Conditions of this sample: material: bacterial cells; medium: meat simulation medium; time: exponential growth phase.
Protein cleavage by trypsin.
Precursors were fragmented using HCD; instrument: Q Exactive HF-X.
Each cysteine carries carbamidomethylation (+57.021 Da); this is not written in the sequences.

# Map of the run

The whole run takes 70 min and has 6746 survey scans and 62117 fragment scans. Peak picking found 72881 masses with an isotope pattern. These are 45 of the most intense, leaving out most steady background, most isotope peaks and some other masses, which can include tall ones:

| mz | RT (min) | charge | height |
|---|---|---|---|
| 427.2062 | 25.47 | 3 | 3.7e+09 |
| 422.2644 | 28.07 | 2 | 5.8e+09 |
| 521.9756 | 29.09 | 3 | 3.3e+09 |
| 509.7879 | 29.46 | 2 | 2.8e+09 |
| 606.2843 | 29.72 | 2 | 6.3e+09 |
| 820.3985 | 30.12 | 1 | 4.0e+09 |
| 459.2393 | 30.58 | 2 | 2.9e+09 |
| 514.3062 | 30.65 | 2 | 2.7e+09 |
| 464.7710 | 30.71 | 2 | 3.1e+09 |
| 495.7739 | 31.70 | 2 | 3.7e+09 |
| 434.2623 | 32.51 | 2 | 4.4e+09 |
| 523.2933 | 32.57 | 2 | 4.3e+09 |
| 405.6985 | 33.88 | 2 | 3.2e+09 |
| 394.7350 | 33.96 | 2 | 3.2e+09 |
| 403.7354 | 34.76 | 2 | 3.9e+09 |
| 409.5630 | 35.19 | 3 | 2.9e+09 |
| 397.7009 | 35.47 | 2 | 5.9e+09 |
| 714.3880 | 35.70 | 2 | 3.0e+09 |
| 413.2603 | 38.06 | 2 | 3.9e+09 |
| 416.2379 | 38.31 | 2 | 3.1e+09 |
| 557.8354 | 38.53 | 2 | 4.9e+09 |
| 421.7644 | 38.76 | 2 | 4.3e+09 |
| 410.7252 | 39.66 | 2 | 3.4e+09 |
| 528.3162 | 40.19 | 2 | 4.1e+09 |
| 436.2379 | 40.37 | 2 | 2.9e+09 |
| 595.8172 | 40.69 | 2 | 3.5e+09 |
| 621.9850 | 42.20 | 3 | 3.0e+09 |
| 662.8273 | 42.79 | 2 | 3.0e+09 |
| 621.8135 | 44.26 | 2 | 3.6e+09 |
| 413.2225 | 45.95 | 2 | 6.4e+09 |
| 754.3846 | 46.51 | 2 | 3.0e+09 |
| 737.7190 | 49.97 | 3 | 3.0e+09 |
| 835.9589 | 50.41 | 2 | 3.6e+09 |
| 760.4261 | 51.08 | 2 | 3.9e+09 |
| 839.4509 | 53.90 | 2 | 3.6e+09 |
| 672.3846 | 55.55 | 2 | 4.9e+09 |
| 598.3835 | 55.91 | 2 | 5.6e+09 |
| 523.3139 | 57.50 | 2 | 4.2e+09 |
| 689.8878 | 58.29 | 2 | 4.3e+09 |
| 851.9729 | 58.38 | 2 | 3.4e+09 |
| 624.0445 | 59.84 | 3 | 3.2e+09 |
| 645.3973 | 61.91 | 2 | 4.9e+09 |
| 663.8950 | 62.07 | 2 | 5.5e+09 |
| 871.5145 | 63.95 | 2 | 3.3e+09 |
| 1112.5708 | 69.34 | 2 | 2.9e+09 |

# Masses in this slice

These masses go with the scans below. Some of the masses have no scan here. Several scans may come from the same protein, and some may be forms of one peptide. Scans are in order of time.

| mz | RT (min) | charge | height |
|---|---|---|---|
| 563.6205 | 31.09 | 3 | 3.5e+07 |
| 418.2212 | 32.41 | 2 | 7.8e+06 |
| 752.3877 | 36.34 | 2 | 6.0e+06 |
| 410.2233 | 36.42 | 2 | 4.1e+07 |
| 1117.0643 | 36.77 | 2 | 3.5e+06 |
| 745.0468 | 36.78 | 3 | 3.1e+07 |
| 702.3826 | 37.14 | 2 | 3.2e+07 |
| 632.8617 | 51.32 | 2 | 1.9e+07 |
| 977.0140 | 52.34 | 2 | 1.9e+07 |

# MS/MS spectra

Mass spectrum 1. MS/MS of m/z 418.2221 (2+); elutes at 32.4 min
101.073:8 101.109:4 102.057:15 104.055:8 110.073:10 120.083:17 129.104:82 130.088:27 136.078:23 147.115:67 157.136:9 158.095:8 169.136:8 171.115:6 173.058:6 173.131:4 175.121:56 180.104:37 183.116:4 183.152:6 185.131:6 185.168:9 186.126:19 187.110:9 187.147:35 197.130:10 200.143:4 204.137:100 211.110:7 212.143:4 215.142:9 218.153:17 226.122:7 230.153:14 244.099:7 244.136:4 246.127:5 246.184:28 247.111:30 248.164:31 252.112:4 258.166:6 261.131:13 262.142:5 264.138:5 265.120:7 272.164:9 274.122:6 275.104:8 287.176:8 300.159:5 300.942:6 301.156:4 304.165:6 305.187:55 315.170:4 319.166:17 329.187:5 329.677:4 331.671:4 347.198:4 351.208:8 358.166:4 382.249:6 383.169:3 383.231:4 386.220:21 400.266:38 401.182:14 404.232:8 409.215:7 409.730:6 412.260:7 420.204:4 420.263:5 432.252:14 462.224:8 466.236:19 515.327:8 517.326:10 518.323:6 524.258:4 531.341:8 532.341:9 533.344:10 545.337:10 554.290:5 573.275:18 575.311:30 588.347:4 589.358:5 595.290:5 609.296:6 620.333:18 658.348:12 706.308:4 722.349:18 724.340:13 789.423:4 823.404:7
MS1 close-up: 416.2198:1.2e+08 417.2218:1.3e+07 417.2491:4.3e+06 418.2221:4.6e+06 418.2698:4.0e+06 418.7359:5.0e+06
Ion assignments: 147.115 = y1+, 218.153 = y2+, 347.198 = y3+, 462.224 = y4+, 575.311 = y5+, 722.349 = y6+, 261.131 = b2+, 129.104 = y1-H2O+, 130.088 = y1-NH3+, 200.143 = y2-H2O+, 329.187 = y3-H2O+, 658.348 = y6-CH4SO+, 197.130 = b2-CH4SO+, 554.290 = b5-CH4SO+, 386.220 = precursor-CH4SO++, 409.215 = precursor-H2O++, 101.109 = imm. K, 102.057 = imm. E, 104.055 = imm. M
Top hit: LM[Oxidation]LDEAK
Assignment confidence: very high

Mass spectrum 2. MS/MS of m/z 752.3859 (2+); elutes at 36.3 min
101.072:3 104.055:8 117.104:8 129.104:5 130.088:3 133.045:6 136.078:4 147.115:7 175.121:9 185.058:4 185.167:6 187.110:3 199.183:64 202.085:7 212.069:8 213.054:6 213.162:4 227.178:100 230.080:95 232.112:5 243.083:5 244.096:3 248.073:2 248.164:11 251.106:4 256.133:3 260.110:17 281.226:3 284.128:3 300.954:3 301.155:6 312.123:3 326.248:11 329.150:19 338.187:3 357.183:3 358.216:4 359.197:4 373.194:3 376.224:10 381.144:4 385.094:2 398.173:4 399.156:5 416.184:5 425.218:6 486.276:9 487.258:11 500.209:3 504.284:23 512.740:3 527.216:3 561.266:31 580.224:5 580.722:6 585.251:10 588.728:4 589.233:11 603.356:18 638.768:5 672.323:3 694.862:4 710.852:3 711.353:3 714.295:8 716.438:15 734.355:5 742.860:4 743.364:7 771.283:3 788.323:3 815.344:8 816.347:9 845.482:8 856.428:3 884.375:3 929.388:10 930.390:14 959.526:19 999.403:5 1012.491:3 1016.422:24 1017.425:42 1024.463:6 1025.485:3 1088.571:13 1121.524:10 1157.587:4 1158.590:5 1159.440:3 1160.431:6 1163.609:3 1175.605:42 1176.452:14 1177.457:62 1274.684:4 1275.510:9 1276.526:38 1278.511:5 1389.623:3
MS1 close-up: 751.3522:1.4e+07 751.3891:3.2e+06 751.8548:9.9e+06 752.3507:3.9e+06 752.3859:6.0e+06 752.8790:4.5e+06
Ion assignments: 147.115 = y1+, 248.164 = y2+, 376.224 = y3+, 504.284 = y4+, 603.356 = y5+, 716.438 = y6+, 845.482 = y7+, 959.526 = y8+, 1088.571 = y9+, 1175.605 = y10+, 1274.684 = y11+, 694.862 = y12++, 230.080 = b2+, 329.150 = b3+, 416.184 = b4+, 788.323 = b7+, 129.104 = y1-H2O+, 130.088 = y1-NH3+, 358.216 = y3-H2O+, 359.197 = y3-NH3+, 486.276 = y4-H2O+, 487.258 = y4-NH3+, 1157.587 = y10-H2O+, 212.069 = b2-H2O+, 213.054 = b2-NH3+, 312.123 = b3-NH3+, 398.173 = b4-H2O+, 399.156 = b4-NH3+, 527.216 = b5-H2O+, 771.283 = b7-NH3+, 884.375 = b8-NH3+, 202.085 = a2+, 301.155 = a3+, 357.183 = NEL internal, 101.072 = imm. Q, 1158.590 = y10-H2O+ isotope
Top hit: DNVSENELVQQTK
Assignment confidence: high
Likely co-fragmented peptide: ILVCSNTECSYR/2 at m/z 751.35, with 175.121 = y1+, 227.178 = b2+, 326.248 = b3+, 338.187 = y2+, 425.218 = y3+, 585.251 = y4+, 714.295 = y5+, 815.344 = y6+, 929.388 = y7+, 1016.422 = y8+, 1176.452 = y9+

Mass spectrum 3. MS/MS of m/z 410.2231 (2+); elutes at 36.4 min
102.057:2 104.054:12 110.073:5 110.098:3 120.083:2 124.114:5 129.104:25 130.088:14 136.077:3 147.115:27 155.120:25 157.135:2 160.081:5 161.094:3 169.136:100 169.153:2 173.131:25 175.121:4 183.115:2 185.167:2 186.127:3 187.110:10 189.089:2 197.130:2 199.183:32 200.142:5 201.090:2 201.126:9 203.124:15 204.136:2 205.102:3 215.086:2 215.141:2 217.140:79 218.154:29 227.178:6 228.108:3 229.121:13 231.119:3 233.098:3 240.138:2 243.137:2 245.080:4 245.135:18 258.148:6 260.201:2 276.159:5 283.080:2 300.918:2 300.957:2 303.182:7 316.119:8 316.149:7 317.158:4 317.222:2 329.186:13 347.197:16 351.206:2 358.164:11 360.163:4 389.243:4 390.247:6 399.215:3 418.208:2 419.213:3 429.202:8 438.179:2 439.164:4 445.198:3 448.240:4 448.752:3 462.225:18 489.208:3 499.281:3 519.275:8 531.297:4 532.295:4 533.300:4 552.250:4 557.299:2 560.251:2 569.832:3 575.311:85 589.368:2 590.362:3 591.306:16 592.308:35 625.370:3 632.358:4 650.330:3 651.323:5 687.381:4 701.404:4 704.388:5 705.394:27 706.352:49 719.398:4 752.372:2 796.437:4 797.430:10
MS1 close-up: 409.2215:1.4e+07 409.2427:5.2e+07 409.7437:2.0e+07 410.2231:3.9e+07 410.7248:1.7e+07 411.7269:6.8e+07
Against scan 1, the neutral mass is about 16.00 Da lighter. The peaks in common include that scan's y1+, y2+, y3+, y4+ and y5+. Shifted by that mass: that scan's b2+ to 245.135, y6+ to 706.352.
Ion assignments: 147.115 = y1+, 218.154 = y2+, 347.197 = y3+, 462.225 = y4+, 575.311 = y5+, 706.352 = y6+, 245.135 = b2+, 129.104 = y1-H2O+, 130.088 = y1-NH3+, 200.142 = y2-H2O+, 201.126 = y2-NH3+, 329.186 = y3-H2O+, 445.198 = y4-NH3+, 557.299 = y5-H2O+, 217.140 = a2+, 316.119 = DEA internal, 358.164 = LDE internal, 360.163 = MLD internal, 429.202 = LDEA internal, 489.208 = MLDE internal, 102.057 = imm. E, 104.054 = imm. M
Top hit: LMLDEAK
Assignment confidence: very high

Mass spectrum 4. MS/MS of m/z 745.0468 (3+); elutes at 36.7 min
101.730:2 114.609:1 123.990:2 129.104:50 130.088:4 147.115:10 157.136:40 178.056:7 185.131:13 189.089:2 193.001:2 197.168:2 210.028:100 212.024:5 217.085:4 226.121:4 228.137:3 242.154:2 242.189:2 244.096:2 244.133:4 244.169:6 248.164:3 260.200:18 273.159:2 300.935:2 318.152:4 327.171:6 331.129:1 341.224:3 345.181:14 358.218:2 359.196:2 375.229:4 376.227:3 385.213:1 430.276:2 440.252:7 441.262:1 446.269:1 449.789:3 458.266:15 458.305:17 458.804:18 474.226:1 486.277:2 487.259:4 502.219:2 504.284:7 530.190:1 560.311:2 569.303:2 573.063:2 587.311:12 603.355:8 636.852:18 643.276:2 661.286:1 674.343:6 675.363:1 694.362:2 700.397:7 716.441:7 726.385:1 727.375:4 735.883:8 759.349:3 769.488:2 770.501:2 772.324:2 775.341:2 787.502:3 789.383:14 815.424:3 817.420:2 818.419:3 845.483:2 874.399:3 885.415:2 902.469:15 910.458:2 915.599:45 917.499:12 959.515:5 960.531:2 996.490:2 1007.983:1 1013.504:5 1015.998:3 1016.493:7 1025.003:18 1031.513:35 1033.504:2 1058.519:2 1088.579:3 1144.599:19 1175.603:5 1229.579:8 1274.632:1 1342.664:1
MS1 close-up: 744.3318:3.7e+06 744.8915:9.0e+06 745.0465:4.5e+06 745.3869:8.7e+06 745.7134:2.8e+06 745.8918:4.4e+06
Relative to scan 2, the neutral mass is about 729.36 Da heavier. The peaks in common include scan 2's y2+, y3+, y4+, y5+, y6+, y7+, y9+ and y10+. Shifted by that mass: that scan's b3+ to 1058.519 (b11+ here).
Ion assignments: 147.115 = y1+, 248.164 = y2+, 376.227 = y3+, 504.284 = y4+, 603.355 = y5+, 716.441 = y6+, 845.483 = y7+, 1088.579 = y9+, 1175.603 = y10+, 910.458 = y16++, 996.490 = y18++, 1025.003 = y19++, 185.131 = b2+, 242.154 = b3+, 1058.519 = b11+, 759.349 = b15++, 129.104 = y1-H2O+, 130.088 = y1-NH3+, 358.218 = y3-H2O+, 359.196 = y3-NH3+, 486.277 = y4-H2O+, 487.259 = y4-NH3+, 244.133 = y4-NH3++, 1015.998 = y19-H2O++, 1016.493 = y19-NH3++, 157.136 = a2+, 228.137 = IGG internal, 331.129 = SEN internal, 341.224 = LVQ internal
Top hit: AIGGDTSKDNVSENELVQQTK
Assignment confidence: very high
Likely co-fragmented peptide: TDKIEIDNNADLK/2 at m/z 744.89, with 217.085 = b2+, 260.200 = y2+, 345.181 = b3+, 375.229 = y3+, 446.269 = y4+, 458.266 = b4+, 560.311 = y5+, 587.311 = b5+, 700.397 = b6+, 789.383 = y7+, 815.424 = b7+, 902.469 = y8+, 1031.513 = y9+, 1144.599 = y10+, 1229.579 = b11+, 1342.664 = b12+

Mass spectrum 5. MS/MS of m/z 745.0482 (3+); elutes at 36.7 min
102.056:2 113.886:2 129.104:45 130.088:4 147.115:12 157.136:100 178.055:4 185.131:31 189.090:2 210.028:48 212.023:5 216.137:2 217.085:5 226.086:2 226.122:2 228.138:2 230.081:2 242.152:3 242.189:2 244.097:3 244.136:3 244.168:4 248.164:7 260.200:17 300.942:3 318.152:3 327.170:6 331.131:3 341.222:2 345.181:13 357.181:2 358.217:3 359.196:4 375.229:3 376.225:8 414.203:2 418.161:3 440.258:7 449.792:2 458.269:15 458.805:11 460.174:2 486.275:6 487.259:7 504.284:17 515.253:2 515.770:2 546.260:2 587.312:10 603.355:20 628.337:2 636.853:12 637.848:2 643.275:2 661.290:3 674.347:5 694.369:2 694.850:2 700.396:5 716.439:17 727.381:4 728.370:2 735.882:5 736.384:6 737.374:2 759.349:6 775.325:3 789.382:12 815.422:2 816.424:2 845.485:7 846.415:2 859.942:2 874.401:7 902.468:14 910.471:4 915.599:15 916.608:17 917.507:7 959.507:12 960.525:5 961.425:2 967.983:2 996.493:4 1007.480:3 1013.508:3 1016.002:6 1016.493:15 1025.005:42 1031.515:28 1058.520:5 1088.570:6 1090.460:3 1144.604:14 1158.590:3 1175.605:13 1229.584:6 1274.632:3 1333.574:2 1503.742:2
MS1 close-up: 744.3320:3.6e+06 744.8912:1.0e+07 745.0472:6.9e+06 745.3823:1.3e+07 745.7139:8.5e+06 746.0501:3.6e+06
The same precursor as scan 4 and at about the same time. The peaks in common include scan 4's y5+, y6+, y7+, y9+, y10+, y16++, y18++ and y19++.
Ion assignments: 147.115 = y1+, 248.164 = y2+, 376.225 = y3+, 504.284 = y4+, 603.355 = y5+, 716.439 = y6+, 845.485 = y7+, 1088.570 = y9+, 1175.605 = y10+, 637.848 = y11++, 1503.742 = y13+, 816.424 = y14++, 859.942 = y15++, 910.471 = y16++, 967.983 = y17++, 996.493 = y18++, 1025.005 = y19++, 185.131 = b2+, 242.152 = b3+, 414.203 = b5+, 515.253 = b6+, 1058.520 = b11+, 759.349 = b15++, 129.104 = y1-H2O+, 130.088 = y1-NH3+, 358.217 = y3-H2O+, 359.196 = y3-NH3+, 486.275 = y4-H2O+, 487.259 = y4-NH3+, 244.136 = y4-NH3++, 1158.590 = y10-NH3+, 1016.002 = y19-H2O++, 1016.493 = y19-NH3++, 357.181 = b8-NH3++, 157.136 = a2+, 189.090 = TS internal, 216.137 = SK internal, 226.086 = EN-H2O internal, 228.138 = VQ internal, 230.081 = DN internal, 244.097 = EN internal, 331.131 = SEN internal, 341.222 = LVQ internal, 460.174 = SENE internal, 102.056 = imm. E
Top hit: AIGGDTSKDNVSENELVQQTK
Assignment confidence: very high
Likely co-fragmented peptide: TDKIEIDNNADLK/2 at m/z 744.89, with 217.085 = b2+, 260.200 = y2+, 345.181 = b3+, 375.229 = y3+, 458.269 = b4+, 587.312 = b5+, 700.396 = b6+, 789.382 = y7+, 815.422 = b7+, 902.468 = y8+, 1031.515 = y9+, 1144.604 = y10+, 1229.584 = b11+

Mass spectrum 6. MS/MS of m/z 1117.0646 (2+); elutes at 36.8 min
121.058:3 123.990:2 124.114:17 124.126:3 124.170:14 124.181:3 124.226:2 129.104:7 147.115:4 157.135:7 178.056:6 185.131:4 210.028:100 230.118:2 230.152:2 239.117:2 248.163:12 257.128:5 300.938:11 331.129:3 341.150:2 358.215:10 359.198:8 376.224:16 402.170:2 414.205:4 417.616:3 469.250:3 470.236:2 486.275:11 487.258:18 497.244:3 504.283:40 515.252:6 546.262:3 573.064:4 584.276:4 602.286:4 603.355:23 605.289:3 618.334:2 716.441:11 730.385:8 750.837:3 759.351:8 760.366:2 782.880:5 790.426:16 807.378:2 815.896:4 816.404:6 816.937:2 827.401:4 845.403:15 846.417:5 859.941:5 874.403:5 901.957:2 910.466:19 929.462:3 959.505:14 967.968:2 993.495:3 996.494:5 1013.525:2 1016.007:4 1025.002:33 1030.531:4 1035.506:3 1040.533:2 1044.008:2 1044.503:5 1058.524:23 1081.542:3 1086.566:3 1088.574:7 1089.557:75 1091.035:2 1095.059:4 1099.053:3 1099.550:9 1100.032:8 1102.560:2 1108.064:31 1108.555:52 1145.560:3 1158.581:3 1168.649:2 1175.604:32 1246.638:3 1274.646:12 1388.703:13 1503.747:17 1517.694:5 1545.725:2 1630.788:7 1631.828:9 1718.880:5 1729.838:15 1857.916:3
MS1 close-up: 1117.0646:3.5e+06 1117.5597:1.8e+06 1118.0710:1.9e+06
Same neutral mass as scan 4, in a different charge state and at about the same time. Shared peaks include that scan's y4+, y5+, y6+, y9+, y10+, y16++, y18++ and y19++.
Ion assignments: 147.115 = y1+, 248.163 = y2+, 376.224 = y3+, 504.283 = y4+, 603.355 = y5+, 716.441 = y6+, 1088.574 = y9+, 1175.604 = y10+, 1388.703 = y12+, 1503.747 = y13+, 1631.828 = y14+, 1718.880 = y15+, 859.941 = y15++, 910.466 = y16++, 967.968 = y17++, 996.494 = y18++, 1025.002 = y19++, 1081.542 = y20++, 185.131 = b2+, 414.205 = b5+, 515.252 = b6+, 602.286 = b7+, 730.385 = b8+, 845.403 = b9+, 1058.524 = b11+, 1145.560 = b12+, 1517.694 = b15+, 759.351 = b15++, 1630.788 = b16+, 815.896 = b16++, 1729.838 = b17+, 1857.916 = b18+, 929.462 = b18++, 993.495 = b19++, 1044.008 = b20++, 129.104 = y1-H2O+, 230.152 = y2-H2O+, 358.215 = y3-H2O+, 359.198 = y3-NH3+, 486.275 = y4-H2O+, 487.258 = y4-NH3+, 1158.581 = y10-NH3+, 901.957 = y16-NH3++, 1016.007 = y19-H2O++, 497.244 = b6-H2O+, 584.276 = b7-H2O+, 827.401 = b9-H2O+, 750.837 = b15-NH3++, 807.378 = b16-NH3++, 1035.506 = b20-NH3++, 157.135 = a2+, 1030.531 = a11+, 1108.064 = precursor-H2O++, 1108.555 = precursor-NH3++, 230.118 = QT internal, 257.128 = QQ internal, 331.129 = SEN internal, 816.404 = b16++ isotope, 1044.503 = b20++ isotope
Top hit: AIGGDTSKDNVSENELVQQTK
Assignment confidence: very high

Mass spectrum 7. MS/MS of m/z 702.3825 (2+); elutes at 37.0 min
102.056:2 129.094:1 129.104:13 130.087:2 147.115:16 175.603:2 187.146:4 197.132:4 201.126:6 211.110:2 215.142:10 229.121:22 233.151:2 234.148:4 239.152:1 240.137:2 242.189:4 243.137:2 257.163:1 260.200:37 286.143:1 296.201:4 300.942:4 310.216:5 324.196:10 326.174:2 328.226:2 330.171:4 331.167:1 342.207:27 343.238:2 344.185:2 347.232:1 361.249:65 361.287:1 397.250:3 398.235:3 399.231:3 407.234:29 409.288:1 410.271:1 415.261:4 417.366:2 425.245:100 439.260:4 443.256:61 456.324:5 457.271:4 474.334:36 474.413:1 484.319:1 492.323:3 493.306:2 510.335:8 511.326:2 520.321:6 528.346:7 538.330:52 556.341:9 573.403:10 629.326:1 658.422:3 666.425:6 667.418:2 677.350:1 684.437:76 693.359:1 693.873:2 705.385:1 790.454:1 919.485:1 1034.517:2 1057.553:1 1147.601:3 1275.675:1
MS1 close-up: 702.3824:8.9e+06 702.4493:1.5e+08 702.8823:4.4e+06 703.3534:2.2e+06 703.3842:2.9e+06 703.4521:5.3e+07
Ion assignments: 147.115 = y1+, 234.148 = y2+, 347.232 = y3+, 677.350 = y6+, 919.485 = y8+, 1034.517 = y9+, 1147.601 = y10+, 1275.675 = y11+, 257.163 = b2+, 629.326 = b11++, 129.104 = y1-H2O+, 130.087 = y1-NH3+, 330.171 = y6-H2O++, 239.152 = b2-H2O+, 240.137 = b2-NH3+, 693.873 = precursor-NH3++, 102.056 = imm. E
Top hit: KQLDELSNEISK
Assignment confidence: high

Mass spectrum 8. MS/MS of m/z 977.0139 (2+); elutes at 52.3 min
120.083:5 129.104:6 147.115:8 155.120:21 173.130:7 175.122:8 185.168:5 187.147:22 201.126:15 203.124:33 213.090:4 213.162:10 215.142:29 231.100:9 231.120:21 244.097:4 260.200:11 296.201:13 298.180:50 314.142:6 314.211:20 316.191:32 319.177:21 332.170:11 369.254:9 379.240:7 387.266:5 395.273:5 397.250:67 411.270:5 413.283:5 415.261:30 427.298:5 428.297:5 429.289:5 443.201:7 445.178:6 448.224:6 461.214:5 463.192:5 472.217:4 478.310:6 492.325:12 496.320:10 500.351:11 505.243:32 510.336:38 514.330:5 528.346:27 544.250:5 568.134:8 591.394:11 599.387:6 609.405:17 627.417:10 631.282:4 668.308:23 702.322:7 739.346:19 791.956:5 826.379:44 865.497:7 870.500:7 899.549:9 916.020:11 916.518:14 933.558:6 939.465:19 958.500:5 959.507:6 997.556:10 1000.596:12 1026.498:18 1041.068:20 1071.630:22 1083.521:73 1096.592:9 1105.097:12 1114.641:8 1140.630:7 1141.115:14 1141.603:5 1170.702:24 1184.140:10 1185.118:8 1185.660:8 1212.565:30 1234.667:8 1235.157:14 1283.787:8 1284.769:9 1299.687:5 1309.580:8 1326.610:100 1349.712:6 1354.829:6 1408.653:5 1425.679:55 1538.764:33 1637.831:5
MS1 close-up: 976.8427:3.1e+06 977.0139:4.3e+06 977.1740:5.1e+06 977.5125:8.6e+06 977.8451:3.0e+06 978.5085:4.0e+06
Ion assignments: 175.122 = y1+, 319.177 = y3+, 448.224 = y4+, 505.243 = y5+, 668.308 = y6+, 739.346 = y7+, 826.379 = y8+, 939.465 = y9+, 1026.498 = y10+, 1083.521 = y11+, 1212.565 = y12+, 1326.610 = y13+, 1425.679 = y14+, 1538.764 = y15+, 1637.831 = y16+, 215.142 = b2+, 316.191 = b3+, 415.261 = b4+, 528.346 = b5+, 627.417 = b6+, 870.500 = b8+, 1309.580 = y13-NH3+, 1408.653 = y14-NH3+, 298.180 = b3-H2O+, 397.250 = b4-H2O+, 510.336 = b5-H2O+, 609.405 = b6-H2O+, 187.147 = a2+, 387.266 = a4+, 500.351 = a5+, 173.130 = TV-CO internal, 185.168 = VL-CO internal, 201.126 = TV internal, 213.162 = VL internal, 244.097 = NE internal, 296.201 = LTV-H2O internal, 314.211 = LTV internal, 413.283 = TVLV internal, 427.298 = LTVL internal
Top hit: TLTVLVNEGSLSAYGEGSR
Assignment confidence: very high

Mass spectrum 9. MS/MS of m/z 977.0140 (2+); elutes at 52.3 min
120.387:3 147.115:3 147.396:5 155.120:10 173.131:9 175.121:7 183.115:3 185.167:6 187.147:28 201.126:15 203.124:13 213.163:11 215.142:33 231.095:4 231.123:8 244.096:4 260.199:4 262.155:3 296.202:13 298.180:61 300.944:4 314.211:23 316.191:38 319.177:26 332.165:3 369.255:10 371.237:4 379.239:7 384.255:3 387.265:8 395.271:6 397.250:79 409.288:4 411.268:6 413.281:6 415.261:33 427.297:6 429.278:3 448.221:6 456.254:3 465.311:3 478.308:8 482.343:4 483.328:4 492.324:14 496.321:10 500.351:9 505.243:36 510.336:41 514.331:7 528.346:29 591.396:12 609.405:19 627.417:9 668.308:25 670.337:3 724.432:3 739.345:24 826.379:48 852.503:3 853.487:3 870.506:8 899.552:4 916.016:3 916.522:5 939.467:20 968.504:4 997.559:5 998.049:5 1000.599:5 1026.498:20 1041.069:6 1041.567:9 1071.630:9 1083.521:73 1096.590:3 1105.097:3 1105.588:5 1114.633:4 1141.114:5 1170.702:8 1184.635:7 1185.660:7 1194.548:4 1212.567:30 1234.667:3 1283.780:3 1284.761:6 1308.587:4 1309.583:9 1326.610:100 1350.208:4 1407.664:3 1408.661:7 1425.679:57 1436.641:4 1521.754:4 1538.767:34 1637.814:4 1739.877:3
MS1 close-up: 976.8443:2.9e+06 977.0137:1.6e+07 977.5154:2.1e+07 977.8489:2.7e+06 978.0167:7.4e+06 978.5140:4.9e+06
Same precursor as scan 8 and at about the same time. Recurring here: that scan's y8+, y9+, y10+, y11+, y12+, y13+, y14+ and y15+.
Ion assignments: 175.121 = y1+, 262.155 = y2+, 319.177 = y3+, 448.221 = y4+, 505.243 = y5+, 668.308 = y6+, 739.345 = y7+, 826.379 = y8+, 939.467 = y9+, 1026.498 = y10+, 1083.521 = y11+, 1212.567 = y12+, 1326.610 = y13+, 1425.679 = y14+, 1538.767 = y15+, 215.142 = b2+, 316.191 = b3+, 415.261 = b4+, 528.346 = b5+, 627.417 = b6+, 870.506 = b8+, 1194.548 = y12-H2O+, 1308.587 = y13-H2O+, 1309.583 = y13-NH3+, 1407.664 = y14-H2O+, 1408.661 = y14-NH3+, 298.180 = b3-H2O+, 397.250 = b4-H2O+, 510.336 = b5-H2O+, 609.405 = b6-H2O+, 724.432 = b7-NH3+, 187.147 = a2+, 387.265 = a4+, 500.351 = a5+, 968.504 = precursor-NH3++, 173.131 = TV-CO internal, 183.115 = TV-H2O internal, 185.167 = VL-CO internal, 201.126 = TV internal, 213.163 = VL internal, 244.096 = NE internal, 296.202 = LTV-H2O internal, 314.211 = LTV internal, 413.281 = TVLV internal, 427.297 = LTVL internal, 456.254 = LVNE internal
Top hit: TLTVLVNEGSLSAYGEGSR
Assignment confidence: very high

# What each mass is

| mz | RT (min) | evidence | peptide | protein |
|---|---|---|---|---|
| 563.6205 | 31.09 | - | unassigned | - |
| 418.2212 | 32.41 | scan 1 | LM[Oxidation]LDEAK | Iron ABC transporter substrate-binding protein (A0A7Z8CYP6) |
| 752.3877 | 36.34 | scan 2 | DNVSENELVQQTK | Iron ABC transporter substrate-binding protein (A0A7Z8CYP6) |
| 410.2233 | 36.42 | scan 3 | LMLDEAK | Iron ABC transporter substrate-binding protein (A0A7Z8CYP6) |
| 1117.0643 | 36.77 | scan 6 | AIGGDTSKDNVSENELVQQTK | Iron ABC transporter substrate-binding protein (A0A7Z8CYP6) |
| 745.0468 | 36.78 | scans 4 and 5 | AIGGDTSKDNVSENELVQQTK | Iron ABC transporter substrate-binding protein (A0A7Z8CYP6) |
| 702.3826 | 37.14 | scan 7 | KQLDELSNEISK | Iron ABC transporter substrate-binding protein (A0A7Z8CYP6) |
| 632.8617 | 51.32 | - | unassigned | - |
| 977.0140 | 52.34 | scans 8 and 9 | TLTVLVNEGSLSAYGEGSR | Iron ABC transporter substrate-binding protein (A0A7Z8CYP6) |

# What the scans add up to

- Scans 1, 2, 3, 4, 5, 6, 7, 8 and 9: 5 peptides of Iron ABC transporter substrate-binding protein (CKN69_11955, A0A7Z8CYP6). These scans cover residues 172-183, 195-213, 260-280 and 307-313 of its 317 residues.